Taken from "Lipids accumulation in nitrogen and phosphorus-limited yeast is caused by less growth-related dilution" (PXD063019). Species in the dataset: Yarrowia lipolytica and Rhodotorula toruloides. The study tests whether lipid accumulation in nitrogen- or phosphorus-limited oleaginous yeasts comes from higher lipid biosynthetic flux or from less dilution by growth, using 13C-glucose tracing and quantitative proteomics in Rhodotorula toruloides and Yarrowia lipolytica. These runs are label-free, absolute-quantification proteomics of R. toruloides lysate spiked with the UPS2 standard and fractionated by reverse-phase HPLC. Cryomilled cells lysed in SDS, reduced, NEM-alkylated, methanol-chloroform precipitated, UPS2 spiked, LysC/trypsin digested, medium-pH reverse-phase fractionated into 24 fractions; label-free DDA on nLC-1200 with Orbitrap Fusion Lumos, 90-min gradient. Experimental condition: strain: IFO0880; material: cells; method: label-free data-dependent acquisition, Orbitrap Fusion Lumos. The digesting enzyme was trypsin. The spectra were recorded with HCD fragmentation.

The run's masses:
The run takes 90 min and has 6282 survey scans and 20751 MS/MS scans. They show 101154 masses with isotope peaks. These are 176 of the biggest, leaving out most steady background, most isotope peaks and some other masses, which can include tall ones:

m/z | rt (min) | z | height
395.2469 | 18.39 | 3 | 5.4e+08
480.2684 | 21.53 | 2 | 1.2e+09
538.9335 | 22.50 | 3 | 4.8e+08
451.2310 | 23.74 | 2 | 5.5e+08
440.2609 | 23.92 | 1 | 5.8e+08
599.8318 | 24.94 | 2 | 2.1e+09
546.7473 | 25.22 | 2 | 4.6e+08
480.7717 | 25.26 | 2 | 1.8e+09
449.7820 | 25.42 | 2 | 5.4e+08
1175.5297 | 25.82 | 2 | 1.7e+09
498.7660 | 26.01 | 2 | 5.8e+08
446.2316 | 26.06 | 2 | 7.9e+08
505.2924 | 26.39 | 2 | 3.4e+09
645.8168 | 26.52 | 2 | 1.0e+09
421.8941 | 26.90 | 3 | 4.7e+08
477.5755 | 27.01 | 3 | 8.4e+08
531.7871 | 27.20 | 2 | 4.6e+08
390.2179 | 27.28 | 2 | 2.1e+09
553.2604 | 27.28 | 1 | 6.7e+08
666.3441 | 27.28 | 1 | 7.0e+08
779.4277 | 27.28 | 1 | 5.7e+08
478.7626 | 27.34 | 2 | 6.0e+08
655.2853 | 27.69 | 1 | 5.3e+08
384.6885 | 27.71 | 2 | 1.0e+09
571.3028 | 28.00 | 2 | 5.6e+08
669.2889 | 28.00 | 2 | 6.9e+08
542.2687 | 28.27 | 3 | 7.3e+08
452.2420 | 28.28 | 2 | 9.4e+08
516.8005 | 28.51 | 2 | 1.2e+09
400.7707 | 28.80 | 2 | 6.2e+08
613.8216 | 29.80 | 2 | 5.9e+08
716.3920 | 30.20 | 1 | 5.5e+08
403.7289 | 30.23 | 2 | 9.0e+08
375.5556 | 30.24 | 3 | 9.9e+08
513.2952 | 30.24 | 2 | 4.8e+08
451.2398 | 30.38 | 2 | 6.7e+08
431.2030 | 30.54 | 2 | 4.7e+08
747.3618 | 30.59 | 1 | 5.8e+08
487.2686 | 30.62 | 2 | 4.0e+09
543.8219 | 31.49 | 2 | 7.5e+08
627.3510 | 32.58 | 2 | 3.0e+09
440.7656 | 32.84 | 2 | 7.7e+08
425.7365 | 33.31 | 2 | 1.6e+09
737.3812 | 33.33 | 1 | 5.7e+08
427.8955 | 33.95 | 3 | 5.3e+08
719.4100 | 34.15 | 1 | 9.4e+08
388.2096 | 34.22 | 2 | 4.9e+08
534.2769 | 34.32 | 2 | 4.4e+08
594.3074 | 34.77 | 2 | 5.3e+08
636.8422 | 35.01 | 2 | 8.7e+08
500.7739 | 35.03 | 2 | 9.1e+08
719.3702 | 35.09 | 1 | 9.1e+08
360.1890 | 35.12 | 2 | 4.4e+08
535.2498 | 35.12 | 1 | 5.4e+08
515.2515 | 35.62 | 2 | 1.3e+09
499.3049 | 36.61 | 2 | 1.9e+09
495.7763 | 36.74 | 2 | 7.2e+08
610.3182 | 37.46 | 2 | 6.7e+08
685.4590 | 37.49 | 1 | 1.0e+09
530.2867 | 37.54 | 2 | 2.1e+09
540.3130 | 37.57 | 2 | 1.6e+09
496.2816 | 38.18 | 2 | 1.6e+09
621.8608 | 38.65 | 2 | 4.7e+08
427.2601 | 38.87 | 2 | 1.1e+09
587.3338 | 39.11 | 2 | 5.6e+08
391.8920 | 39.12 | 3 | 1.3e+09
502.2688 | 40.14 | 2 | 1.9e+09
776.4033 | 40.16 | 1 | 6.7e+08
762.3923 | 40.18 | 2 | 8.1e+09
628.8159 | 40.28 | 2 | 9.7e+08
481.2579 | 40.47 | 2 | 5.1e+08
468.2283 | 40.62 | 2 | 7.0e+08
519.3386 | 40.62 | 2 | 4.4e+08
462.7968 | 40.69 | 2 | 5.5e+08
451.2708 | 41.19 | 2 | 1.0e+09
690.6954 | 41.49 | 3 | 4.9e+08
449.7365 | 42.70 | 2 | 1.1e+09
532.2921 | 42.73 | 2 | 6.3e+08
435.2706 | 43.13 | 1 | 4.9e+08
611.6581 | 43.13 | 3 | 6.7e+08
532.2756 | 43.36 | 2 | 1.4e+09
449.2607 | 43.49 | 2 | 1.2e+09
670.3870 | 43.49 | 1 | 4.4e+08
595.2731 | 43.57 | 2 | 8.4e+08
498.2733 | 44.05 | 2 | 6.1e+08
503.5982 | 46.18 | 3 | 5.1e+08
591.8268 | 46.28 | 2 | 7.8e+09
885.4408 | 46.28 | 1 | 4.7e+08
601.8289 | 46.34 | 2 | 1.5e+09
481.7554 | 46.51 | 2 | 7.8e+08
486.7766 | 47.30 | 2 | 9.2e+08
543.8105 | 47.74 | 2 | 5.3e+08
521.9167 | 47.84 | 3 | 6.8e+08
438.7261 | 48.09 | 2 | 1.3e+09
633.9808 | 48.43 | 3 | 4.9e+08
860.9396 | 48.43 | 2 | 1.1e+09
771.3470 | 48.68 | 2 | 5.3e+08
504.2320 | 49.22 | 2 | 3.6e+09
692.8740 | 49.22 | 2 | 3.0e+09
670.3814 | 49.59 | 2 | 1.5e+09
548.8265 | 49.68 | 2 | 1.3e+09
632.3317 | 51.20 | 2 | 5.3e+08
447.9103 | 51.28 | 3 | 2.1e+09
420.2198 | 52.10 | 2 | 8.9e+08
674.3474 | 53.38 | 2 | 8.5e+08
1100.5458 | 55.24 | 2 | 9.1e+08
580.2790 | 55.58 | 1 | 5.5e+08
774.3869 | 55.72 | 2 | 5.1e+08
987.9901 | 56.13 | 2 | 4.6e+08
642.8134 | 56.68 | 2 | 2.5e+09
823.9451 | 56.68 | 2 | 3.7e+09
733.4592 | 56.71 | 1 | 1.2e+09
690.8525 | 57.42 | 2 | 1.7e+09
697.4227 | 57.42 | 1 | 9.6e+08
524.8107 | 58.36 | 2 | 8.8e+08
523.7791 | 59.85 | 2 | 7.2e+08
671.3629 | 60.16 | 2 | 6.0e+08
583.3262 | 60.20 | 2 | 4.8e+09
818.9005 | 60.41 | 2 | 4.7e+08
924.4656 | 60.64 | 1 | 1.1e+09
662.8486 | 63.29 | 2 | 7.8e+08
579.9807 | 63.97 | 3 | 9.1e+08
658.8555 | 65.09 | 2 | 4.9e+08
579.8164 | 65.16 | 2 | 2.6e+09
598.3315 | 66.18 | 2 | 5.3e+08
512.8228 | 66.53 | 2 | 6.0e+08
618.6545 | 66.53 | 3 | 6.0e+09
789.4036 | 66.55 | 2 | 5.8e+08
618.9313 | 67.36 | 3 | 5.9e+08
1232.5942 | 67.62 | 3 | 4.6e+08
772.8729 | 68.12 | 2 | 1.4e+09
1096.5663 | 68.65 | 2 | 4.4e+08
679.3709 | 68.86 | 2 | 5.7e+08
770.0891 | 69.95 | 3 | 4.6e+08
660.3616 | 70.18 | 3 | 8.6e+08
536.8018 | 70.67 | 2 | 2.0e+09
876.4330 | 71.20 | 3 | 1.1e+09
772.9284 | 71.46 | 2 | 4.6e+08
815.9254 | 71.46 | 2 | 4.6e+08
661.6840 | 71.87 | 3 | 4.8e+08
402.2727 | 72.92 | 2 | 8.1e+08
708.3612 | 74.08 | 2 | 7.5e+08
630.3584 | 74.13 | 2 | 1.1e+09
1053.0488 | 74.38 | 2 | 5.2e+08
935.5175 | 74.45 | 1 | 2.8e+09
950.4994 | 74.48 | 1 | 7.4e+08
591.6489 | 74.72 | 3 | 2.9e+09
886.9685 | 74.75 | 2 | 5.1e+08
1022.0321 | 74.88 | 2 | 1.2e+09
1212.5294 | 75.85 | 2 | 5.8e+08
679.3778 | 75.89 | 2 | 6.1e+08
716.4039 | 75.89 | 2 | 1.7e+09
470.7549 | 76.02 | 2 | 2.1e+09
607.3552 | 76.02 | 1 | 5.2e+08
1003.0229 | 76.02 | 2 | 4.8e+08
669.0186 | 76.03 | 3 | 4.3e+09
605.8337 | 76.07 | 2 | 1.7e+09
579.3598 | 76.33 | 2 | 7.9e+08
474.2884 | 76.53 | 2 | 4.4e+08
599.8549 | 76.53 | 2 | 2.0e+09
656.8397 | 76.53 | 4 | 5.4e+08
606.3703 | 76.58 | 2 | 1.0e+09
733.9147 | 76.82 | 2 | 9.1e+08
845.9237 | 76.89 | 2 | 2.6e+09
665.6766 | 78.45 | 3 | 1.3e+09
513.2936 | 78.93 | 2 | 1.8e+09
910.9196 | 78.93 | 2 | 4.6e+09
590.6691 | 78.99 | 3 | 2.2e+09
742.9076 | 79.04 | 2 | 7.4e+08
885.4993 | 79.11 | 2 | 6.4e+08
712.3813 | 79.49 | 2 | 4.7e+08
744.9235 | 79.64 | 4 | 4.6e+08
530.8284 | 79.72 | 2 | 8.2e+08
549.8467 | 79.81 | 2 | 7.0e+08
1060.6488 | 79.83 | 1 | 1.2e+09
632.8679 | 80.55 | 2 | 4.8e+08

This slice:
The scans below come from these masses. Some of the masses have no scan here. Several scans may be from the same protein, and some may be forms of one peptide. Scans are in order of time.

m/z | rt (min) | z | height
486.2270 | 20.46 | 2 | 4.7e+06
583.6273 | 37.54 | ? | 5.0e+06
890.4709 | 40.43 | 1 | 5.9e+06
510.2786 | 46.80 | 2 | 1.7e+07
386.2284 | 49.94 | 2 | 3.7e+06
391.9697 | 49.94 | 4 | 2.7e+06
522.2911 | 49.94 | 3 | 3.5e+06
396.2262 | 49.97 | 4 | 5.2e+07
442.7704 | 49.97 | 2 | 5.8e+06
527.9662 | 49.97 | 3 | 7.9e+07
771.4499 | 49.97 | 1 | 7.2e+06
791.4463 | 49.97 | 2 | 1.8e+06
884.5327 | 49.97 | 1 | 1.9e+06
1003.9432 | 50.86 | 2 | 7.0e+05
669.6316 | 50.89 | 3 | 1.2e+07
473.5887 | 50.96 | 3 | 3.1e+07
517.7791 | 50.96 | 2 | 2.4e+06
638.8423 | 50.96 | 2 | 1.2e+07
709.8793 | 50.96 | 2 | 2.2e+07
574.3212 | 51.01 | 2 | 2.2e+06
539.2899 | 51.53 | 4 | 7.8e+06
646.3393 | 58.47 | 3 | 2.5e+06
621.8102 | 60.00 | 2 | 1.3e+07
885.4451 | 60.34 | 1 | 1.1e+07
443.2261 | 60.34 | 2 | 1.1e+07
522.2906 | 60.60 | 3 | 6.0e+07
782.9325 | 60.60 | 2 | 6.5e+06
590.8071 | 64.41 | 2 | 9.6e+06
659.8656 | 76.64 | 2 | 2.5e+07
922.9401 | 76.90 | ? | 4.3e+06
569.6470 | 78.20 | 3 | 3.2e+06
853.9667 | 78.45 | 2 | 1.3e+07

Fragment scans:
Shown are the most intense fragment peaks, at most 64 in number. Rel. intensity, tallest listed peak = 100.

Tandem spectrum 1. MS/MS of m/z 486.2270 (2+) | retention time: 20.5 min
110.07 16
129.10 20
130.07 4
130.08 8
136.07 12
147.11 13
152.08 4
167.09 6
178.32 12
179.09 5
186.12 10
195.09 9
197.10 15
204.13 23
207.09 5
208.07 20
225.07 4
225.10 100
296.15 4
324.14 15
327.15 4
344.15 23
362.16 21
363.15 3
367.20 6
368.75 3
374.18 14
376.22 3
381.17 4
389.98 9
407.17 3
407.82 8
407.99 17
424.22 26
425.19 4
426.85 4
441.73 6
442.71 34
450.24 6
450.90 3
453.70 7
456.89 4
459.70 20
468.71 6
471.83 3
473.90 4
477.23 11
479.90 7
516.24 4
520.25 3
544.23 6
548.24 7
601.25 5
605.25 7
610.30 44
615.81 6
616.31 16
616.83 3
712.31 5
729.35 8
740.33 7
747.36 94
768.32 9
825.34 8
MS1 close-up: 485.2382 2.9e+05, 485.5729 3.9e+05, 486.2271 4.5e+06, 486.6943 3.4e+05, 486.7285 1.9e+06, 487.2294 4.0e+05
Marked peaks: 147.11 is y1 +K | 204.13 is y2 +G | 367.20 is y3 +Y | 424.22 is y4 +G | 610.30 is y5 +W | 747.36 is y6 +H | 374.18 is y6 2+ | 442.71 is y7 2+ +H | 225.10 is b2 +SH | 362.16 is b3 +H | 548.24 is b4 +W | 605.25 is b5 +G | 768.32 is b6 +Y | 825.34 is b7 +G | 129.10 is y1-H2O | 130.08 is y1-NH3 | 186.12 is y2-H2O | 207.09 is b2-H2O | 344.15 is b3-H2O | 197.10 is a2 | 740.33 is a6 | 477.23 is parent-H2O 2+ | 296.15 is internal-HW-CO | 324.14 is internal-HW | 381.17 is internal-HWG | 407.17 is internal-WGY | 544.23 is internal-HWGY | 110.07 is Imm-H | 136.07 is Imm-Y
Best hit: SHHWGYGK (prob. 99%)

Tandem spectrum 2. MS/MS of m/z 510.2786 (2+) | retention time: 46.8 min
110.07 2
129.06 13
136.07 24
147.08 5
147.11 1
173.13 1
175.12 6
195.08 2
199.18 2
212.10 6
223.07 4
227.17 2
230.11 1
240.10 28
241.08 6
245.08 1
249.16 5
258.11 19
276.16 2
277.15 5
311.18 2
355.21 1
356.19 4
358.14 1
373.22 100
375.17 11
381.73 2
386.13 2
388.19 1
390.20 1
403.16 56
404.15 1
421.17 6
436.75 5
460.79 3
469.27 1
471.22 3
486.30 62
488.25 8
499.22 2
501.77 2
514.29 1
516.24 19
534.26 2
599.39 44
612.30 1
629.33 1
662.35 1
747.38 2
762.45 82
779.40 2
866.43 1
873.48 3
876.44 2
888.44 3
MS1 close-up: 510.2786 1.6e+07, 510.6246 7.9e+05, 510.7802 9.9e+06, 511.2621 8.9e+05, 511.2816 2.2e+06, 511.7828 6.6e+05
Marked peaks: 175.12 is y1 +R | 276.16 is y2 +T | 373.22 is y3 +P | 486.30 is y4 +L | 599.39 is y5 +L | 762.45 is y6 +Y | 381.73 is y6 2+ | 258.11 is b2 +EQ | 421.17 is b3 +Y | 534.26 is b4 +L | 355.21 is y3-H2O | 356.19 is y3-NH3 | 469.27 is y4-NH3 | 873.48 is y7-NH3 | 436.75 is y7-H2O 2+ | 240.10 is b2-H2O | 241.08 is b2-NH3 | 403.16 is b3-H2O | 516.24 is b4-H2O | 629.33 is b5-H2O | 230.11 is a2 | 501.77 is parent-NH3 2+ | 199.18 is internal-LL-CO | 227.17 is internal-LL | 249.16 is internal-YL-CO | 277.15 is internal-YL | 136.07 is Imm-Y
Best hit: EQYLLPTR (prob. 99%)

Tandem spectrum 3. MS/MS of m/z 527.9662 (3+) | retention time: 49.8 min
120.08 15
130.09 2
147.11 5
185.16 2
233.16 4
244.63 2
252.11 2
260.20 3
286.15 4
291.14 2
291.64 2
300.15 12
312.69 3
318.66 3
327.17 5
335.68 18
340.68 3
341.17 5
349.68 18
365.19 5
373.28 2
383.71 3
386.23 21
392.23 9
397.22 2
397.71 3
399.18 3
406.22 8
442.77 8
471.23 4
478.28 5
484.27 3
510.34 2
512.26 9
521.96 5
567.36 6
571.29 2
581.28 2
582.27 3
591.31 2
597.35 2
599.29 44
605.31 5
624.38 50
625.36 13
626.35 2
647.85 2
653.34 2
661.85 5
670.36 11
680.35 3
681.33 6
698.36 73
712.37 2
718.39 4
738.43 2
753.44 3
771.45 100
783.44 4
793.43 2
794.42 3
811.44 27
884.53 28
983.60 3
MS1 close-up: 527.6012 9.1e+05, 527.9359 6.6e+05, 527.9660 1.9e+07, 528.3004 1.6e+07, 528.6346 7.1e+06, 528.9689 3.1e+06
Marked peaks: 147.11 is y1 +K | 260.20 is y2 +L | 373.28 is y3 +L | 510.34 is y4 +H | 567.36 is y5 +G | 624.38 is y6 +G | 312.69 is y6 2+ | 771.45 is y7 +F | 386.23 is y7 2+ | 884.53 is y8 +L | 442.77 is y8 2+ | 983.60 is y9 +V | 471.23 is b4 | 599.29 is b5 +Q | 300.15 is b5 2+ | 698.36 is b6 +V | 349.68 is b6 2+ | 811.44 is b7 +L | 406.22 is b7 2+ | 605.31 is b11 2+ | 661.85 is b12 2+ +L | 718.39 is b13 2+ +L | 130.09 is y1-NH3 | 581.28 is b5-H2O | 582.27 is b5-NH3 | 291.14 is b5-H2O 2+ | 291.64 is b5-NH3 2+ | 680.35 is b6-H2O | 681.33 is b6-NH3 | 340.68 is b6-H2O 2+ | 341.17 is b6-NH3 2+ | 793.43 is b7-H2O | 794.42 is b7-NH3 | 397.22 is b7-H2O 2+ | 397.71 is b7-NH3 2+ | 653.34 is b12-NH3 2+ | 571.29 is a5 | 670.36 is a6 | 783.44 is a7 | 521.96 is parent-H2O 3+ | 252.11 is internal-GGH | 286.15 is internal-RE | 365.19 is internal-GGHL | 399.18 is internal-FGGH | 120.08 is Imm-F
Best hit: QREGQVLFGGHLLK (prob. 99%)

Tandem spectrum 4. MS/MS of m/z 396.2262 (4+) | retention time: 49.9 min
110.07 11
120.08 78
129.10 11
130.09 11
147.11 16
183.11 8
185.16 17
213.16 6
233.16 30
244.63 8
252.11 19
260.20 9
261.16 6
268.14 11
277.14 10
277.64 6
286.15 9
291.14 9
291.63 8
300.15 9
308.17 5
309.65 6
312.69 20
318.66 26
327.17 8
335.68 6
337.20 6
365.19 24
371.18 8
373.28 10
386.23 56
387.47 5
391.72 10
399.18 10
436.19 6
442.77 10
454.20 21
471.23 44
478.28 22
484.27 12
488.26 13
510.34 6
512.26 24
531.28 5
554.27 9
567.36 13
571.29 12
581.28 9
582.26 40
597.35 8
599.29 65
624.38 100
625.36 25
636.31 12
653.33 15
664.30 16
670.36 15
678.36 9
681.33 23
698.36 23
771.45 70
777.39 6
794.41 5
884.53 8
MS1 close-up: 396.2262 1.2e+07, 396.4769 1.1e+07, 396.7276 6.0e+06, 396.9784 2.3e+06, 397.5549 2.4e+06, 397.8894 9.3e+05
The same neutral mass as scan 3, in a different charge state and at about the same time. Shared peaks include that scan's y4, y5, y6, y6 2+, y7, y7 2+, y8 and y8 2+.
Marked peaks: 147.11 is y1 +K | 260.20 is y2 +L | 373.28 is y3 +L | 510.34 is y4 +H | 567.36 is y5 +G | 624.38 is y6 +G | 312.69 is y6 2+ | 771.45 is y7 +F | 386.23 is y7 2+ | 884.53 is y8 +L | 442.77 is y8 2+ | 471.23 is b4 | 599.29 is b5 +Q | 300.15 is b5 2+ | 698.36 is b6 +V | 129.10 is y1-H2O | 130.09 is y1-NH3 | 268.14 is b2-NH3 | 454.20 is b4-NH3 | 581.28 is b5-H2O | 582.26 is b5-NH3 | 291.14 is b5-H2O 2+ | 291.63 is b5-NH3 2+ | 681.33 is b6-NH3 | 794.41 is b7-NH3 | 653.33 is b12-NH3 2+ | 571.29 is a5 | 670.36 is a6 | 391.72 is parent-H2O 4+ | 185.16 is internal-VL-CO | 213.16 is internal-VL | 233.16 is internal-LF-CO | 252.11 is internal-GGH | 261.16 is internal-LF | 286.15 is internal-RE | 308.17 is internal-GHL | 365.19 is internal-GGHL | 399.18 is internal-FGGH | 110.07 is Imm-H | 120.08 is Imm-F
Best hit: QREGQVLFGGHLLK (prob. 99%)

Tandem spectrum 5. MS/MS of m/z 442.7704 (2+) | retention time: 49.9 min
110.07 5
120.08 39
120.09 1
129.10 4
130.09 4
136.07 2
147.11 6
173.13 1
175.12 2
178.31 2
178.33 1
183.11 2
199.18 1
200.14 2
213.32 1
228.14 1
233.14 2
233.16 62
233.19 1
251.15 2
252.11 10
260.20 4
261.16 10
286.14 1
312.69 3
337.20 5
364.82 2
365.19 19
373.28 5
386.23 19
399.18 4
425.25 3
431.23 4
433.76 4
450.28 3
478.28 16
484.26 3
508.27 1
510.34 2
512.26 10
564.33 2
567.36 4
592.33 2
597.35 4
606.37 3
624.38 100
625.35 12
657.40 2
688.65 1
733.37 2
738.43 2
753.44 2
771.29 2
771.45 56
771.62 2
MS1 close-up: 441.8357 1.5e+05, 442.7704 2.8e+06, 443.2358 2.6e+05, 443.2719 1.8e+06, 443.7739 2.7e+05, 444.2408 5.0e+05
Against scan 4, the neutral mass is about 697.35 Da lighter. The two peak together, so the shorter may have broken off the longer in the ion source. The peaks in common include that scan's y2, y3, y4, y5, y6, y6 2+, y7 and y7 2+.
Marked peaks: 147.11 is y1 +K | 260.20 is y2 +L | 373.28 is y3 +L | 510.34 is y4 +H | 567.36 is y5 +G | 624.38 is y6 +G | 312.69 is y6 2+ | 771.45 is y7 +F | 386.23 is y7 2+ | 261.16 is b2 +LF | 512.26 is b5 +GGH | 625.35 is b6 +L | 738.43 is b7 +L | 129.10 is y1-H2O | 130.09 is y1-NH3 | 233.16 is a2 | 484.26 is a5 | 597.35 is a6 | 433.76 is parent-H2O 2+ | 251.15 is internal-HL | 252.11 is internal-GGH | 365.19 is internal-GGHL | 399.18 is internal-FGGH | 110.07 is Imm-H | 120.08 is Imm-F
Best hit: LFGGHLLK (prob. 99%)

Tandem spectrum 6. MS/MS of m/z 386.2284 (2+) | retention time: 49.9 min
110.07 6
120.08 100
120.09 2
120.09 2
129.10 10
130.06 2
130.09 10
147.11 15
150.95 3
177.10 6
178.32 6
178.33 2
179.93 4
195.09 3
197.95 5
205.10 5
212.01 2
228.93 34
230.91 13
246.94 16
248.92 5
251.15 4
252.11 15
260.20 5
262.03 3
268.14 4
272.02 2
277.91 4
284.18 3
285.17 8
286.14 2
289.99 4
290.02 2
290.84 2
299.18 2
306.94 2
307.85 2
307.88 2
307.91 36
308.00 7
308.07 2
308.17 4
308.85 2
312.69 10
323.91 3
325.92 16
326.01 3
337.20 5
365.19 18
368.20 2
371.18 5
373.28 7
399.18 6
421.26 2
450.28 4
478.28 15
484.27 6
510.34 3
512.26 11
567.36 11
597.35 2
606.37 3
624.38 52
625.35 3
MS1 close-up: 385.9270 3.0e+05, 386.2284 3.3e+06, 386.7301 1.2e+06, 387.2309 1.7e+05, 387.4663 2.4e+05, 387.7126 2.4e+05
Compared with scan 5, this peptide measures about 113.08 Da lighter. The two peak together, so the shorter may have broken off the longer in the ion source. The peaks in common include that scan's y1, y2, y3, y4, y5, y6 and y6 2+. Moved by the same mass: that scan's b5 to 399.18 (b4 here), b6 to 512.26 (b5 here), b7 to 625.35 (b6 here).
Marked peaks: 147.11 is y1 +K | 260.20 is y2 +L | 373.28 is y3 +L | 510.34 is y4 +H | 567.36 is y5 +G | 284.18 is y5 2+ | 624.38 is y6 +G | 312.69 is y6 2+ | 205.10 is b2 +FG | 399.18 is b4 +GH | 512.26 is b5 +L | 625.35 is b6 +L | 129.10 is y1-H2O | 130.09 is y1-NH3 | 177.10 is a2 | 371.18 is a4 | 484.27 is a5 | 597.35 is a6 | 195.09 is internal-GH | 251.15 is internal-HL | 252.11 is internal-GGH | 308.17 is internal-GHL | 365.19 is internal-GGHL | 421.26 is internal-GHLL | 110.07 is Imm-H | 120.08 is Imm-F
Best hit: FGGHLLK (prob. 99%)

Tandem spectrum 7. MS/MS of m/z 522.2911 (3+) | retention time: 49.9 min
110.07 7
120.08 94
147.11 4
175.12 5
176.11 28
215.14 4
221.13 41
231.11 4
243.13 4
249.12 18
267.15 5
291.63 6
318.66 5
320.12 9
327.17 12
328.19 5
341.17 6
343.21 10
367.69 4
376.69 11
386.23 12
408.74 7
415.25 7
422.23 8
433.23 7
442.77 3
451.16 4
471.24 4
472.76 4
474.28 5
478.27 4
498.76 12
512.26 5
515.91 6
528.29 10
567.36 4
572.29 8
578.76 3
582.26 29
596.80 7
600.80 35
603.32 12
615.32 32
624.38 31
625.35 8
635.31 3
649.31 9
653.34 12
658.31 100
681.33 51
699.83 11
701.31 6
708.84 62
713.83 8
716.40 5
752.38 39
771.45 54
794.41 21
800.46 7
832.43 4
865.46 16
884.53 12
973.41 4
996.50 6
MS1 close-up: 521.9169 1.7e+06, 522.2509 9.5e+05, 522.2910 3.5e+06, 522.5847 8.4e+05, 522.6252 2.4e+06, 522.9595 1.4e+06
Against scan 4, the neutral mass is about 17.02 Da lighter. The peaks in common include that scan's y1, y5, y6, y7, y7 2+, y8 and y8 2+. Shifted by that mass, divided by the ion's charge: that scan's b5 to 582.26, b5 2+ to 291.63, b6 to 681.33.
Marked peaks: 147.11 is y1 +K | 567.36 is y5 | 624.38 is y6 +G | 771.45 is y7 +F | 386.23 is y7 2+ | 884.53 is y8 +L | 442.77 is y8 2+ | 582.26 is b5 | 291.63 is b5 2+ | 681.33 is b6 +V | 341.17 is b6 2+ | 794.41 is b7 +L | 596.80 is b11 2+ | 653.34 is b12 2+ +L | 110.07 is Imm-H | 120.08 is Imm-F
Best hit: [Gln->pyro-Glu]-QREGQVLFGGHLLK (prob. 99%)
Apparently also in the isolation window: FTDGFMLHSGQPAR, charge 3, m/z 521.92; its peaks: 175.12 is y1 | 249.12 is b2 | 343.21 is y3 | 528.29 is y5 | 615.32 is y6 | 752.38 is y7 | 865.46 is y8 | 996.50 is y9

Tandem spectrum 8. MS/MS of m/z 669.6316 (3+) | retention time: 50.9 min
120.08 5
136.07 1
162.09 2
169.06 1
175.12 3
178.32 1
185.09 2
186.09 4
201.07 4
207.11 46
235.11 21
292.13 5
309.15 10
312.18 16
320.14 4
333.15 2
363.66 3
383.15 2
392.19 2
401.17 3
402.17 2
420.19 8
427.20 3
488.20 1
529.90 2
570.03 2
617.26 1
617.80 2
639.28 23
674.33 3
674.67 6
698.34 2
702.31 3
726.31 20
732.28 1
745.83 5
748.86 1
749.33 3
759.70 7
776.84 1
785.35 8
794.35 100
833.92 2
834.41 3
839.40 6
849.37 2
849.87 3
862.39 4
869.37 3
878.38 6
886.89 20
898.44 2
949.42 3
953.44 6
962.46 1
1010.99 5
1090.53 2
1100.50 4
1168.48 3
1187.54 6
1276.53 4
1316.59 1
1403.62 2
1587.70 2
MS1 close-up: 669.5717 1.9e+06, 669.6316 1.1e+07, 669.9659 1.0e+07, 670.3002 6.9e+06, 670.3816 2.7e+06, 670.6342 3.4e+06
Marked peaks: 175.12 is y1 +R | 312.18 is y2 +H | 427.20 is y3 +D | 639.28 is y5 +PD | 320.14 is y5 2+ | 726.31 is y6 +S | 363.66 is y6 2+ | 839.40 is y7 +L | 953.44 is y8 +N | 1100.50 is y9 +F | 1187.54 is y10 +S | 1316.59 is y11 +E | 1403.62 is y12 +S | 702.31 is y12 2+ | 745.83 is y13 2+ +S | 1587.70 is y14 +P | 794.35 is y14 2+ | 886.89 is y16 2+ +GQ | 235.11 is b2 +SF | 292.13 is b3 +G | 420.19 is b4 +Q | 1168.48 is b11 | 785.35 is y14-H2O 2+ | 849.37 is y15-H2O 2+ | 849.87 is y15-NH3 2+ | 878.38 is y16-NH3 2+ | 402.17 is b4-H2O | 207.11 is a2 | 392.19 is a4 | 185.09 is internal-PS | 186.09 is internal-GQ | 333.15 is internal-FGQ | 401.17 is internal-PSSE | 488.20 is internal-PSSES | 120.08 is Imm-F
Best hit: SFGQPSSESFNLSPDDHR (prob. 99%)

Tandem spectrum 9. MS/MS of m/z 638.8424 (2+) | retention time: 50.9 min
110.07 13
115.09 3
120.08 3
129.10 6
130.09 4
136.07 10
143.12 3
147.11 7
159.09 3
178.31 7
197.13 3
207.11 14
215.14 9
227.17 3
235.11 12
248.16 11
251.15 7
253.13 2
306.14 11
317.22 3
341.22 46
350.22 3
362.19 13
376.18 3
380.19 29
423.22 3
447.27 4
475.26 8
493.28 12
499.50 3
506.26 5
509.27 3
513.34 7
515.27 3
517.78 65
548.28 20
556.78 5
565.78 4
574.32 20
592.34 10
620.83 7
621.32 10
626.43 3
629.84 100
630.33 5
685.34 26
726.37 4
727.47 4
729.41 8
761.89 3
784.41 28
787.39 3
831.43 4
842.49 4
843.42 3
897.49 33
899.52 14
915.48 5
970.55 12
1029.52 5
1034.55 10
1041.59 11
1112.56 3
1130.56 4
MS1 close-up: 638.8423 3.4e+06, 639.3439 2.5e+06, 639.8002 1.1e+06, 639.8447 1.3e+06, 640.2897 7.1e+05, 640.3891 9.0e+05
Marked peaks: 147.11 is y1 +K | 248.16 is y2 +T | 548.28 is y4 +WN | 685.34 is y5 +H | 784.41 is y6 +V | 897.49 is y7 +L | 1034.55 is y8 +H | 517.78 is y8 2+ | 574.32 is y9 2+ +L | 380.19 is b3 +ELH | 493.28 is b4 +L | 592.34 is b5 +V | 729.41 is b6 +H | 915.48 is b7 +W | 1029.52 is b8 +N | 515.27 is b8 2+ | 1130.56 is b9 +T | 565.78 is b9 2+ | 129.10 is y1-H2O | 130.09 is y1-NH3 | 509.27 is y8-NH3 2+ | 475.26 is b4-H2O | 506.26 is b8-H2O 2+ | 1112.56 is b9-H2O | 556.78 is b9-H2O 2+ | 215.14 is a2 | 629.84 is parent-H2O 2+ | 630.33 is parent-NH3 2+ | 251.15 is internal-LH | 350.22 is internal-HLV | 423.22 is internal-VHW | 110.07 is Imm-H | 159.09 is Imm-W
Best hit: ELHLVHWNTK (prob. 99%)

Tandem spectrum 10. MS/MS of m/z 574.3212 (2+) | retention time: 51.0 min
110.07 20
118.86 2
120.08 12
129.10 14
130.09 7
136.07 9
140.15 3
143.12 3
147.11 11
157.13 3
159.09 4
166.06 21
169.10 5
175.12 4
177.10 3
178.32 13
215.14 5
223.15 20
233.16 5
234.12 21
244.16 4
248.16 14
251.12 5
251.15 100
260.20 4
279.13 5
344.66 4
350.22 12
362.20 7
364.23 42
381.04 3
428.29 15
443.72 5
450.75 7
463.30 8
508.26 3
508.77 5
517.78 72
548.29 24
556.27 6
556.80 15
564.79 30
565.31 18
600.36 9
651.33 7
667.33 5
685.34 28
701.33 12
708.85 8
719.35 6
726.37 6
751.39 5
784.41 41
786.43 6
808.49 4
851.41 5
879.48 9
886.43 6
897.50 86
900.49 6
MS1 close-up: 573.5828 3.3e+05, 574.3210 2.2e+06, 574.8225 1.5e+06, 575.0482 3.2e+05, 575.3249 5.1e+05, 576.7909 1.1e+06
Compared with scan 9, this peptide measures about 129.04 Da lighter. Shared peaks include that scan's y1, y2, y4, y5, y6, y7 and y8 2+. Moved by the same mass: scan 9's b3 to 251.15 (b2 here), b4 to 364.23 (b3 here), b5 to 463.30 (b4 here), b6 to 600.36 (b5 here), b7 to 786.43 (b6 here).
Marked peaks: 147.11 is y1 +K | 248.16 is y2 +T | 362.20 is y3 +N | 548.29 is y4 +W | 685.34 is y5 +H | 784.41 is y6 +V | 897.50 is y7 +L | 517.78 is y8 2+ +H | 251.15 is b2 +LH | 364.23 is b3 +L | 463.30 is b4 +V | 600.36 is b5 +H | 786.43 is b6 +W | 900.49 is b7 +N | 450.75 is b7 2+ | 129.10 is y1-H2O | 130.09 is y1-NH3 | 667.33 is y5-H2O | 879.48 is y7-H2O | 508.77 is y8-H2O 2+ | 223.15 is a2 | 565.31 is parent-H2O 2+ | 350.22 is internal-HLV | 110.07 is Imm-H | 159.09 is Imm-W
Best hit: LHLVHWNTK (prob. 99%)

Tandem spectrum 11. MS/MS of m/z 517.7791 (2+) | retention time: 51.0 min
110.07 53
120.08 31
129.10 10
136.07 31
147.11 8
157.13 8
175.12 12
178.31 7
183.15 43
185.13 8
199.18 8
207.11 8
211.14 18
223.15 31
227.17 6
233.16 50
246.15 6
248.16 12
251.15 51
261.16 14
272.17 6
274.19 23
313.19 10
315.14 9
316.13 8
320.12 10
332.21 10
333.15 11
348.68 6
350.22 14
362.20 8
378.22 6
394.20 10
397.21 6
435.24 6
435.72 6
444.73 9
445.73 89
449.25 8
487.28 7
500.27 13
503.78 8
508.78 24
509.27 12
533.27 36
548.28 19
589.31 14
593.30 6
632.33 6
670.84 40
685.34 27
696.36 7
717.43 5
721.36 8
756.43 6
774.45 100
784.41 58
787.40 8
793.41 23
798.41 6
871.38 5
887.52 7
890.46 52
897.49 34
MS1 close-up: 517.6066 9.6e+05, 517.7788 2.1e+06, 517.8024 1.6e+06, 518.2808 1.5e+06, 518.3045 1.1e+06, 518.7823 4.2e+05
Compared with scan 10, this peptide measures about 113.08 Da lighter. Shared peaks include that scan's y1, y2, y3, y4, y5, y6 and y7. Moved by the same mass, divided by the ion's charge: that scan's b3 to 251.15 (b2 here), b4 to 350.22 (b3 here), b5 to 487.28 (b4 here), b7 to 787.40 (b6 here), b7 2+ to 394.20 (b6 2+ here).
Marked peaks: 147.11 is y1 +K | 248.16 is y2 +T | 362.20 is y3 +N | 548.28 is y4 +W | 685.34 is y5 +H | 784.41 is y6 +V | 897.49 is y7 +L | 449.25 is y7 2+ | 251.15 is b2 +HL | 350.22 is b3 +V | 487.28 is b4 +H | 787.40 is b6 +WN | 394.20 is b6 2+ | 444.73 is b7 2+ +T | 129.10 is y1-H2O | 332.21 is b3-H2O | 435.72 is b7-H2O 2+ | 223.15 is a2 | 508.78 is parent-H2O 2+ | 509.27 is parent-NH3 2+ | 110.07 is Imm-H
Best hit: HLVHWNTK (prob. 99%)

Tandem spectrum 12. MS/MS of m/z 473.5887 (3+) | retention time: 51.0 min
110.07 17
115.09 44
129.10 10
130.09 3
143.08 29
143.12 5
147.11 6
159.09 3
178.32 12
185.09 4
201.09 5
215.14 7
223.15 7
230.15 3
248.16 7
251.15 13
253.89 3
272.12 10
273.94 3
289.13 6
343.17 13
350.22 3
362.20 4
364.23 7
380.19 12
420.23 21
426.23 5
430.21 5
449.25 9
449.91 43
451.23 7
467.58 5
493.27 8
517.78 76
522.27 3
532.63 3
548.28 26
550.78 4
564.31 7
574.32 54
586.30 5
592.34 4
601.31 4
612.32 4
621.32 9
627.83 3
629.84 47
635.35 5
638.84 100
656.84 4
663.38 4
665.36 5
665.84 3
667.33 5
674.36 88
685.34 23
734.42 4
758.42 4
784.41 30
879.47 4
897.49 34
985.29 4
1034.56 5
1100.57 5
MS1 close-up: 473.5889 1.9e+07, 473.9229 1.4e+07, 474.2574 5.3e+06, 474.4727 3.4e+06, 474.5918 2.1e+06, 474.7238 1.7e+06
Compared with scan 9, this peptide measures about 142.07 Da heavier. The two peak together, so the shorter may have broken off the longer in the ion source. Recurring here: that scan's y2, y4, y5, y6, y7, y8, y8 2+ and y9 2+. Shifted by that mass, divided by the ion's charge: that scan's b3 to 522.27 (b5 here), b4 to 635.35 (b6 here), b5 to 734.42 (b7 here), b8 2+ to 586.30 (b10 2+ here).
Marked peaks: 147.11 is y1 +K | 248.16 is y2 +T | 362.20 is y3 +N | 548.28 is y4 +W | 685.34 is y5 +H | 343.17 is y5 2+ | 784.41 is y6 +V | 897.49 is y7 +L | 449.25 is y7 2+ | 1034.56 is y8 +H | 517.78 is y8 2+ | 574.32 is y9 2+ +L | 638.84 is y10 2+ +E | 426.23 is y10 3+ | 674.36 is y11 2+ +A | 449.91 is y11 3+ | 143.08 is b2 +AA | 272.12 is b3 +E | 522.27 is b5 +LH | 635.35 is b6 +L | 734.42 is b7 +V | 586.30 is b10 2+ +HWN | 129.10 is y1-H2O | 130.09 is y1-NH3 | 230.15 is y2-H2O | 667.33 is y5-H2O | 629.84 is y10-H2O 2+ | 665.36 is y11-H2O 2+ | 665.84 is y11-NH3 2+ | 115.09 is a2 | 467.58 is parent-H2O 3+ | 201.09 is internal-AE | 223.15 is internal-LH-CO | 251.15 is internal-LH | 350.22 is internal-HLV | 364.23 is internal-LHL | 380.19 is internal-ELH | 451.23 is internal-AELH | 493.27 is internal-ELHL | 110.07 is Imm-H | 159.09 is Imm-W
Best hit: AAELHLVHWNTK (prob. 99%)

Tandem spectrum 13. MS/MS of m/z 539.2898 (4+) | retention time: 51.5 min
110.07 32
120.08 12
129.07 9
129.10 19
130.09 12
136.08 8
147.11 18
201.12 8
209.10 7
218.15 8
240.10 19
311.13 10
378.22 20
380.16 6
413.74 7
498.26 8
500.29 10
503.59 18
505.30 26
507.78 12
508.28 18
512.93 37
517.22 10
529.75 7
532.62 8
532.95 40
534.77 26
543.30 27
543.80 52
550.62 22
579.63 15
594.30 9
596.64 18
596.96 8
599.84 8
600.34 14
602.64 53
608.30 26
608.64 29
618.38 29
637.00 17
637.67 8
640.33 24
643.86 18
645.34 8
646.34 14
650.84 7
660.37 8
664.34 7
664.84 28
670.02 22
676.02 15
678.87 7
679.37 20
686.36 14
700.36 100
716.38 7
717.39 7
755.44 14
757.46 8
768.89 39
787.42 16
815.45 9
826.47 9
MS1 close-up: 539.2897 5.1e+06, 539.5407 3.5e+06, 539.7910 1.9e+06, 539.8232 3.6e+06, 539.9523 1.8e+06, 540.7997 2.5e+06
Marked peaks: 147.11 is y1 +K | 218.15 is y2 +A | 505.30 is y5 +SSL | 618.38 is y6 +L | 755.44 is y7 +H | 378.22 is y7 2+ | 826.47 is y8 +A | 413.74 is y8 2+ | 500.29 is y13 3+ | 637.67 is y17 3+ | 608.30 is b10 2+ | 664.84 is b11 2+ +I | 700.36 is b12 2+ +A | 768.89 is b13 2+ +H | 512.93 is b13 3+ | 550.62 is b14 3+ +L | 579.63 is b15 3+ +S | 608.64 is b16 3+ +S | 646.34 is b17 3+ +L | 670.02 is b18 3+ +A | 129.10 is y1-H2O | 130.09 is y1-NH3 | 201.12 is y2-NH3 | 209.10 is internal-AH | 110.07 is Imm-H | 120.08 is Imm-F
Best hit: SRPEADRQQFIAHLSSLAK (prob. 99%)

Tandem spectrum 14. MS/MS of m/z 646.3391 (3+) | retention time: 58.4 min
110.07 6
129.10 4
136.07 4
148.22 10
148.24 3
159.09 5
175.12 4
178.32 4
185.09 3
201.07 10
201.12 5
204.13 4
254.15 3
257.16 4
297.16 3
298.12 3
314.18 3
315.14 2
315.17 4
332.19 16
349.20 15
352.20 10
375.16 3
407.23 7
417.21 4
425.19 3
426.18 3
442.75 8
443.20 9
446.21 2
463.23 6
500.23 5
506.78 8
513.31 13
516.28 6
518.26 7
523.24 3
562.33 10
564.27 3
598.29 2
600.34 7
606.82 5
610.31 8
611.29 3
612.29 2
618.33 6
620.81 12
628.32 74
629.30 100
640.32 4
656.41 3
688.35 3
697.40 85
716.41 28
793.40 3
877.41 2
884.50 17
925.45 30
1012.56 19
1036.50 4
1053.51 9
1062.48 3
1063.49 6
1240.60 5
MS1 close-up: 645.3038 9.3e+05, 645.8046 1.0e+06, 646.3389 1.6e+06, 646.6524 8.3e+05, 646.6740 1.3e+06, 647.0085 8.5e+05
Marked peaks: 175.12 is y1 +R | 513.31 is y4 +PIQ | 257.16 is y4 2+ | 600.34 is y5 +S | 697.40 is y6 +P | 349.20 is y6 2+ | 925.45 is y7 +C[Nethylmaleimide] | 463.23 is y7 2+ | 1053.51 is y8 +Q | 688.35 is y12 2+ | 352.20 is b3 +TLH | 562.33 is b5 +PL | 716.41 is b7 +PG | 407.23 is b8 2+ +P | 884.50 is b9 +A | 442.75 is b9 2+ | 1012.56 is b10 +Q | 506.78 is b10 2+ | 1240.60 is b11 +C[Nethylmaleimide] | 620.81 is b11 2+ | 185.09 is internal-PS | 110.07 is Imm-H
Best hit: TLHPLPGPAQC[Nethylmaleimide]PSPIQR (prob. 99%)

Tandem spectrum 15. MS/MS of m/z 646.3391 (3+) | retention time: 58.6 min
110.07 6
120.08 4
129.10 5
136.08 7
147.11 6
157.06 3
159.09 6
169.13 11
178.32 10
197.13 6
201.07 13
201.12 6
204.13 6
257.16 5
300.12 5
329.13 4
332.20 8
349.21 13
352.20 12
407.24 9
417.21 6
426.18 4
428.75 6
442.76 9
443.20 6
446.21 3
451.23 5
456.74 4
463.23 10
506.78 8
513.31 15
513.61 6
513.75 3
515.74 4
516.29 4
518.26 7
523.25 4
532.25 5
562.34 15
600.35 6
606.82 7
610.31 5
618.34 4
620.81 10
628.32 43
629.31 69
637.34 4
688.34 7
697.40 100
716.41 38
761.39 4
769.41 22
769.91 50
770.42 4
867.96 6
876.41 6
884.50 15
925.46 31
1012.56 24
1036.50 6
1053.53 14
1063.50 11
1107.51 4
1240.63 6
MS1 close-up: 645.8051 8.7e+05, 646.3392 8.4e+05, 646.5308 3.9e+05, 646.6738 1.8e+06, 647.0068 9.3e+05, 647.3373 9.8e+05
Same precursor as scan 14 and at about the same time. Recurring here: scan 14's y4 2+, y5, y6, y6 2+, y7, y7 2+, y8 and y12 2+.
Marked peaks: 513.31 is y4 | 257.16 is y4 2+ | 600.35 is y5 +S | 697.40 is y6 +P | 349.21 is y6 2+ | 925.46 is y7 +C[Nethylmaleimide] | 463.23 is y7 2+ | 1053.53 is y8 +Q | 688.34 is y12 2+ | 352.20 is b3 +TLH | 562.34 is b5 +PL | 716.41 is b7 +PG | 407.24 is b8 2+ +P | 884.50 is b9 +A | 442.76 is b9 2+ | 1012.56 is b10 +Q | 506.78 is b10 2+ | 1240.63 is b11 +C[Nethylmaleimide] | 620.81 is b11 2+ | 761.39 is b14 2+ +PSP | 1036.50 is y8-NH3 | 518.26 is y8-H2O 2+ | 197.13 is b2-H2O | 110.07 is Imm-H
Best hit: TLHPLPGPAQC[Nethylmaleimide]PSPIQR (prob. 99%)

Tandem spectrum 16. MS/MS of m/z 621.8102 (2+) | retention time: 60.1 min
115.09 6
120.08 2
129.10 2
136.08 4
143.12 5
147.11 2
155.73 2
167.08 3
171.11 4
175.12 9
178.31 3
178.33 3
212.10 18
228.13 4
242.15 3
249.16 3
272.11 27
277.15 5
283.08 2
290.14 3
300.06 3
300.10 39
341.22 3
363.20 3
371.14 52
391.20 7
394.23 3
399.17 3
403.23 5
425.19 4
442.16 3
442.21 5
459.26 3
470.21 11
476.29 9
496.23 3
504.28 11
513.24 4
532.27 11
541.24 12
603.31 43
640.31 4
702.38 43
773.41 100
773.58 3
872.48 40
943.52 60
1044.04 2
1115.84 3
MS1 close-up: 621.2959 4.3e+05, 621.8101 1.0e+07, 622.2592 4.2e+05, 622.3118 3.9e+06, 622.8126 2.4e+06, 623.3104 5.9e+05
Marked peaks: 175.12 is y1 +R | 290.14 is y2 +D | 403.23 is y3 +L | 532.27 is y4 +E | 603.31 is y5 +A | 702.38 is y6 +V | 773.41 is y7 +A | 872.48 is y8 +V | 943.52 is y9 +A | 300.10 is b2 +AC[Nethylmaleimide] | 371.14 is b3 +A | 470.21 is b4 +V | 541.24 is b5 +A | 640.31 is b6 +V | 272.11 is a2 | 143.12 is internal-AV-CO | 171.11 is internal-AV | 242.15 is internal-AVA | 341.22 is internal-AVAV | 399.17 is internal-C[Nethylmaleimide]AV
Best hit: AC[Nethylmaleimide]AVAVAELDR (prob. 99%)

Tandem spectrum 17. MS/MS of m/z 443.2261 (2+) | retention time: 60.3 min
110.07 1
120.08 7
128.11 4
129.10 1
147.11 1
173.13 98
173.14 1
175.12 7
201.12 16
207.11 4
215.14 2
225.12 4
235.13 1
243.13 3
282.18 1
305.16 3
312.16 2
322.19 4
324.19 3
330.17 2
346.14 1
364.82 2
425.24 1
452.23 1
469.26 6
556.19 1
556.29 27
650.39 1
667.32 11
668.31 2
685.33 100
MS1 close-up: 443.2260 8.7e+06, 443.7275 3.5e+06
Marked peaks: 175.12 is y1 +R | 322.19 is y2 +F | 469.26 is y3 +F | 556.29 is y4 +S | 685.33 is y5 +E | 201.12 is b2 +SI | 330.17 is b3 +E | 305.16 is y2-NH3 | 452.23 is y3-NH3 | 667.32 is y5-H2O | 312.16 is b3-H2O | 173.13 is a2 | 215.14 is internal-IE-CO | 225.12 is internal-IE-H2O | 243.13 is internal-IE | 120.08 is Imm-F
Best hit: SIESFFR (prob. 99%)

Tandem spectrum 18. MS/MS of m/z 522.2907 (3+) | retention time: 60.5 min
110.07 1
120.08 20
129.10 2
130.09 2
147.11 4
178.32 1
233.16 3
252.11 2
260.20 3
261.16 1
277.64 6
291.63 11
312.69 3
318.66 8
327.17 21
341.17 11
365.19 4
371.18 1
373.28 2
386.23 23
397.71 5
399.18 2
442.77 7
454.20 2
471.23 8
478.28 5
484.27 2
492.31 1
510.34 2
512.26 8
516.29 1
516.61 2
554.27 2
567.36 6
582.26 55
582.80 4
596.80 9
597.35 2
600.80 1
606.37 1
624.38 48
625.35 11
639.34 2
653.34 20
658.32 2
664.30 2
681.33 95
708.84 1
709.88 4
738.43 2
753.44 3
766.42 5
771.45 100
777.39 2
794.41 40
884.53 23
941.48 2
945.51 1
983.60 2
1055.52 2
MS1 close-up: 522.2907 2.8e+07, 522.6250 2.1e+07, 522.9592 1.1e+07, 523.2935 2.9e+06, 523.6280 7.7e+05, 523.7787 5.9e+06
Same precursor as scan 7, but 11 min later. Recurring here: scan 7's b12 2+, y1, y5, y6, y7, y7 2+, y8 and y8 2+.
Marked peaks: 147.11 is y1 +K | 260.20 is y2 +L | 373.28 is y3 +L | 510.34 is y4 +H | 567.36 is y5 +G | 624.38 is y6 +G | 312.69 is y6 2+ | 771.45 is y7 +F | 386.23 is y7 2+ | 884.53 is y8 +L | 442.77 is y8 2+ | 983.60 is y9 +V | 492.31 is y9 2+ | 454.20 is b4 | 582.26 is b5 +Q | 291.63 is b5 2+ | 681.33 is b6 +V | 341.17 is b6 2+ | 794.41 is b7 +L | 397.71 is b7 2+ | 941.48 is b8 +F | 1055.52 is b10 +GG | 596.80 is b11 2+ +H | 653.34 is b12 2+ +L | 709.88 is b13 2+ +L | 129.10 is y1-H2O | 130.09 is y1-NH3 | 664.30 is b6-NH3 | 777.39 is b7-NH3 | 554.27 is a5 | 766.42 is a7 | 516.29 is parent-H2O 3+ | 516.61 is parent-NH3 3+ | 233.16 is internal-LF-CO | 252.11 is internal-GGH | 261.16 is internal-LF | 365.19 is internal-GGHL | 399.18 is internal-FGGH | 471.23 is internal-REGQ | 110.07 is Imm-H | 120.08 is Imm-F
Best hit: [Gln->pyro-Glu]-QREGQVLFGGHLLK (prob. 99%)

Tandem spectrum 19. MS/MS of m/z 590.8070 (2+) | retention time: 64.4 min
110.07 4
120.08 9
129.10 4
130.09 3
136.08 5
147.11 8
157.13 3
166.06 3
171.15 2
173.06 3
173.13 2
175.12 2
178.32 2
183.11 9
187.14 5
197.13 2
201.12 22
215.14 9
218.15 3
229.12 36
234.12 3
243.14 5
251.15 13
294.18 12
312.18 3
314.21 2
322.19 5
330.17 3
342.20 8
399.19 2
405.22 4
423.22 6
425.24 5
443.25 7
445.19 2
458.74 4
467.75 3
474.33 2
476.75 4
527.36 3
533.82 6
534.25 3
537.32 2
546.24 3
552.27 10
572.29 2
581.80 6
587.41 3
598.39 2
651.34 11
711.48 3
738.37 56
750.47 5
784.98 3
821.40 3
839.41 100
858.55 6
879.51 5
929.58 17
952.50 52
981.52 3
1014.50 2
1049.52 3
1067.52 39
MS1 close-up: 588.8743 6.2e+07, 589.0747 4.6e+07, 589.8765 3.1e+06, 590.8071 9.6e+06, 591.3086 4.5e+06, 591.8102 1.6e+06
Marked peaks: 147.11 is y1 +K | 294.18 is y2 +F | 423.22 is y3 +E | 552.27 is y4 +E | 651.34 is y5 +V | 738.37 is y6 +S | 839.41 is y7 +T | 952.50 is y8 +I | 476.75 is y8 2+ | 1067.52 is y9 +D | 229.12 is b2 +LD | 342.20 is b3 +I | 443.25 is b4 +T | 129.10 is y1-H2O | 130.09 is y1-NH3 | 405.22 is y3-H2O | 534.25 is y4-H2O | 821.40 is y7-H2O | 467.75 is y8-H2O 2+ | 425.24 is b4-H2O | 201.12 is a2 | 314.21 is a3 | 581.80 is parent-H2O 2+ | 187.14 is internal-IT-CO | 197.13 is internal-IT-H2O | 215.14 is internal-IT | 330.17 is internal-DIT | 445.19 is internal-SVEE | 120.08 is Imm-F
Best hit: LDITSVEEFK (prob. 99%)

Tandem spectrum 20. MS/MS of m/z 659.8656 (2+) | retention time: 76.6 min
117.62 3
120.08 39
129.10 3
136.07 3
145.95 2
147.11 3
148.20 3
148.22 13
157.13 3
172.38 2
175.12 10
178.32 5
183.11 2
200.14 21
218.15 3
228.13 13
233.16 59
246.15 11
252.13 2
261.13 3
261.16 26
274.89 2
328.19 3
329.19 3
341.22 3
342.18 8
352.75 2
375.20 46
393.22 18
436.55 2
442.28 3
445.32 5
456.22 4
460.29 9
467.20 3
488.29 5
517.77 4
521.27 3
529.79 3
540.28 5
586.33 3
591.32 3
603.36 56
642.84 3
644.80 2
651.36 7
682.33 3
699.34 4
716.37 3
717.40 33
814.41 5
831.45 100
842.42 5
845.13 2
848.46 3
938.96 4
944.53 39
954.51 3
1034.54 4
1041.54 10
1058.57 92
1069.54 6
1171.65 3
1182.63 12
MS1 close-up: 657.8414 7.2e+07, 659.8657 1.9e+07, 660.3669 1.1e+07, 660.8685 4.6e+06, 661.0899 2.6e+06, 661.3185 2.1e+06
Marked peaks: 175.12 is y1 +R | 246.15 is y2 +A | 393.22 is y3 +F | 603.36 is y5 +PI | 717.40 is y6 +N | 831.45 is y7 +N | 944.53 is y8 +I | 1058.57 is y9 +N | 529.79 is y9 2+ | 1171.65 is y10 +L | 586.33 is y10 2+ | 261.16 is b2 +FL | 375.20 is b3 +N | 488.29 is b4 +I | 716.37 is b6 +NN | 1041.54 is y9-NH3 | 521.27 is y9-NH3 2+ | 699.34 is b6-NH3 | 233.16 is a2 | 460.29 is a4 | 651.36 is parent-NH3 2+ | 200.14 is internal-LN-CO | 228.13 is internal-LN | 341.22 is internal-LNI | 342.18 is internal-NIN | 456.22 is internal-NINN | 120.08 is Imm-F
Best hit: FLNINNPIFAR (prob. 99%)

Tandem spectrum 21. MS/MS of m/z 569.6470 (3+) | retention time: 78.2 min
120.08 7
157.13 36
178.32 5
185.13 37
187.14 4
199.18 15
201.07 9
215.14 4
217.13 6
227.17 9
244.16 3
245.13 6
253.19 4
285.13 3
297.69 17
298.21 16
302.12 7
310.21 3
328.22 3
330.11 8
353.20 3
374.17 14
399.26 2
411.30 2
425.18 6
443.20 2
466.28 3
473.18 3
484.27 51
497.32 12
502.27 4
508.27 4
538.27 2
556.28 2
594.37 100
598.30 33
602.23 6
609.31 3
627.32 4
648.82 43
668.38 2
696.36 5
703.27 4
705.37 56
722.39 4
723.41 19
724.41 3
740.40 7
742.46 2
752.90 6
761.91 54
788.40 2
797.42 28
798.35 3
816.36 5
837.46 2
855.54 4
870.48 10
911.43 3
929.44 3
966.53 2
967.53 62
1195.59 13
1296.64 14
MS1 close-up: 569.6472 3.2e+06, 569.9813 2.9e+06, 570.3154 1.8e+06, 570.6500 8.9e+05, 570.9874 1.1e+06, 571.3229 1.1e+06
Marked peaks: 244.16 is y2 +PK | 497.32 is y4 +PR | 594.37 is y5 +P | 297.69 is y5 2+ | 723.41 is y6 +E | 870.48 is y7 +F | 967.53 is y8 +P | 484.27 is y8 2+ | 1195.59 is y9 +C[Nethylmaleimide] | 598.30 is y9 2+ | 1296.64 is y10 +T | 648.82 is y10 2+ | 705.37 is y11 2+ +L | 761.91 is y12 2+ +I | 508.27 is y12 3+ | 797.42 is y13 2+ +A | 185.13 is b2 +LA | 298.21 is b3 +I | 411.30 is b4 +L | 740.40 is b6 +TC[Nethylmaleimide] | 837.46 is b7 +P | 353.20 is y6-H2O 2+ | 696.36 is y11-H2O 2+ | 752.90 is y12-H2O 2+ | 722.39 is b6-H2O | 157.13 is a2 | 187.14 is internal-LT-CO | 199.18 is internal-IL-CO | 215.14 is internal-LT | 217.13 is internal-PF-CO | 227.17 is internal-IL | 245.13 is internal-PF | 302.12 is internal-TC[Nethylmaleimide]-CO | 310.21 is internal-ILT-H2O | 328.22 is internal-ILT | 330.11 is internal-TC[Nethylmaleimide] | 374.17 is internal-PFE | 399.26 is internal-AILT | 425.18 is internal-LTC[Nethylmaleimide]-H2O | 443.20 is internal-LTC[Nethylmaleimide] | 473.18 is internal-C[Nethylmaleimide]PF | 556.28 is internal-ILTC[Nethylmaleimide] | 602.23 is internal-C[Nethylmaleimide]PFE | 120.08 is Imm-F
Best hit: LAILTC[Nethylmaleimide]PFEPPRPK (prob. 99%)

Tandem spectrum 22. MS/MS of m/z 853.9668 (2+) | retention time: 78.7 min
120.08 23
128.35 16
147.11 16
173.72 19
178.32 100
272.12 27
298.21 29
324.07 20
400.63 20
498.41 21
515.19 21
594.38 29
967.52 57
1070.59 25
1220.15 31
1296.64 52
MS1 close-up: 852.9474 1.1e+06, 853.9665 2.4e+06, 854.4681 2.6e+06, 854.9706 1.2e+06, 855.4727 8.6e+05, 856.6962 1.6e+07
Same neutral mass as scan 21, in a different charge state and at about the same time. The peaks in common include that scan's b3, y5, y8 and y10.
Marked peaks: 147.11 is y1 +K | 594.38 is y5 | 967.52 is y8 +PFE | 1296.64 is y10 +TC[Nethylmaleimide] | 298.21 is b3 +LAI | 120.08 is Imm-F
Best hit: LAILTC[Nethylmaleimide]PFEPPRPK (prob. 90%)

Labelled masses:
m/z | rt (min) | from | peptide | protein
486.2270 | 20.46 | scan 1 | SHHWGYGK | CA2 of Bos taurus, a contaminant
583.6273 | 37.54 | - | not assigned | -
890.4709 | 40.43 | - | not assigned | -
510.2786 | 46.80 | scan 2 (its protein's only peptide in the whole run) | EQYLLPTR | BY PROTMAP: gi|647401296|emb|CDR47433.1| RHTO0S14e03642g1_1 [Rhodosporidium toruloides] (A0A0K3C7E0) (rests on one peptide)
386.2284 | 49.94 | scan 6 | FGGHLLK | NADH dehydrogenase [ubiquinone] flavoprotein 1, mitochondrial (A0A511KCS3)
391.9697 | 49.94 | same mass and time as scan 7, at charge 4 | [Gln->pyro-Glu]-QREGQVLFGGHLLK | NADH dehydrogenase [ubiquinone] flavoprotein 1, mitochondrial (A0A511KCS3)
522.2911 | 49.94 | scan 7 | [Gln->pyro-Glu]-QREGQVLFGGHLLK | NADH dehydrogenase [ubiquinone] flavoprotein 1, mitochondrial (A0A511KCS3)
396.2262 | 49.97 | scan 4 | QREGQVLFGGHLLK | NADH dehydrogenase [ubiquinone] flavoprotein 1, mitochondrial (A0A511KCS3)
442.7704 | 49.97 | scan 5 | LFGGHLLK | NADH dehydrogenase [ubiquinone] flavoprotein 1, mitochondrial (A0A511KCS3)
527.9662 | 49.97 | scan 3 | QREGQVLFGGHLLK | NADH dehydrogenase [ubiquinone] flavoprotein 1, mitochondrial (A0A511KCS3)
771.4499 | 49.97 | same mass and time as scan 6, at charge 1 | FGGHLLK | NADH dehydrogenase [ubiquinone] flavoprotein 1, mitochondrial (A0A511KCS3)
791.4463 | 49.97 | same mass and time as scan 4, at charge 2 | QREGQVLFGGHLLK | NADH dehydrogenase [ubiquinone] flavoprotein 1, mitochondrial (A0A511KCS3)
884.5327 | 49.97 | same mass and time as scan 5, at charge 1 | LFGGHLLK | NADH dehydrogenase [ubiquinone] flavoprotein 1, mitochondrial (A0A511KCS3)
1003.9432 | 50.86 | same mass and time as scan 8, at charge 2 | SFGQPSSESFNLSPDDHR | RNA helicase (A0A0K3CK05)
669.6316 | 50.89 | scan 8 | SFGQPSSESFNLSPDDHR | RNA helicase (A0A0K3CK05)
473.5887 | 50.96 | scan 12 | AAELHLVHWNTK | CA2 of Bos taurus, a contaminant
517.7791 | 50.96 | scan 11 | HLVHWNTK | CA2 of Bos taurus, a contaminant
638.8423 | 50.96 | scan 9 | ELHLVHWNTK | CA2 of Bos taurus, a contaminant
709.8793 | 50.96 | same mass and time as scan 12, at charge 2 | AAELHLVHWNTK | CA2 of Bos taurus, a contaminant
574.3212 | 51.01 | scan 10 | LHLVHWNTK | CA2 of Bos taurus, a contaminant
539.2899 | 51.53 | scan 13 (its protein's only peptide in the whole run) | SRPEADRQQFIAHLSSLAK | Proteophosphoglycan ppg4 (A0A2S9ZW92) (rests on one peptide)
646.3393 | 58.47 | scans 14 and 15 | TLHPLPGPAQC[Nethylmaleimide]PSPIQR | Alpha/Beta hydrolase fold (A0A2T0A418)
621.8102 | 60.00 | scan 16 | AC[Nethylmaleimide]AVAVAELDR | T-complex protein 1 subunit epsilon (A0A0K3CS15)
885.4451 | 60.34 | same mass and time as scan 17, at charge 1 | SIESFFR | RNA helicase (A0A0K3CK05)
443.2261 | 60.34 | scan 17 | SIESFFR | RNA helicase (A0A0K3CK05)
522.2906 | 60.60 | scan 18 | [Gln->pyro-Glu]-QREGQVLFGGHLLK | NADH dehydrogenase [ubiquinone] flavoprotein 1, mitochondrial (A0A511KCS3)
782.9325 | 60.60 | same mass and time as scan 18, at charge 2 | [Gln->pyro-Glu]-QREGQVLFGGHLLK | NADH dehydrogenase [ubiquinone] flavoprotein 1, mitochondrial (A0A511KCS3)
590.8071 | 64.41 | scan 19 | LDITSVEEFK | T-complex protein 1 subunit epsilon (A0A0K3CS15)
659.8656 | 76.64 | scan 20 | FLNINNPIFAR | Alpha/Beta hydrolase fold (A0A2T0A418)
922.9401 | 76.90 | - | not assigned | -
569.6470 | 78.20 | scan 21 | LAILTC[Nethylmaleimide]PFEPPRPK | T-complex protein 1 subunit epsilon (A0A0K3CS15)
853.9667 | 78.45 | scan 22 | LAILTC[Nethylmaleimide]PFEPPRPK | T-complex protein 1 subunit epsilon (A0A0K3CS15)

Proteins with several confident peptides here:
- Scans 1, 9, 10, 11 and 12: 5 peptides of Carbonic anhydrase 2 (CA2, P00921, Bos taurus), a common contaminant. These scans cover residues 2-9 and 115-126 of its 260 residues.
- Scans 3, 4, 5, 6, 7 and 18: 3 peptides of NADH dehydrogenase [ubiquinone] flavoprotein 1, mitochondrial (Rt10032_c05g2190, A0A511KCS3). These scans cover residues 473-486 of its 518 residues.
- Scans 8 and 17: 2 peptides of RNA helicase (FGENESH: predicted gene_6.329, A0A0K3CK05). These scans cover residues 40-57 and 1038-1044 of its 1057 residues.
- Scans 14, 15 and 20: 2 peptides of Alpha/Beta hydrolase fold (AAT19DRAFT_16688, A0A2T0A418). These scans cover residues 405-421 and 706-716 of its 716 residues.
- Scans 16, 19, 21 and 22: 3 peptides of T-complex protein 1 subunit epsilon (FGENESH: predicted gene_17.4, A0A0K3CS15). These scans cover residues 143-153, 251-264 and 269-278 of its 548 residues.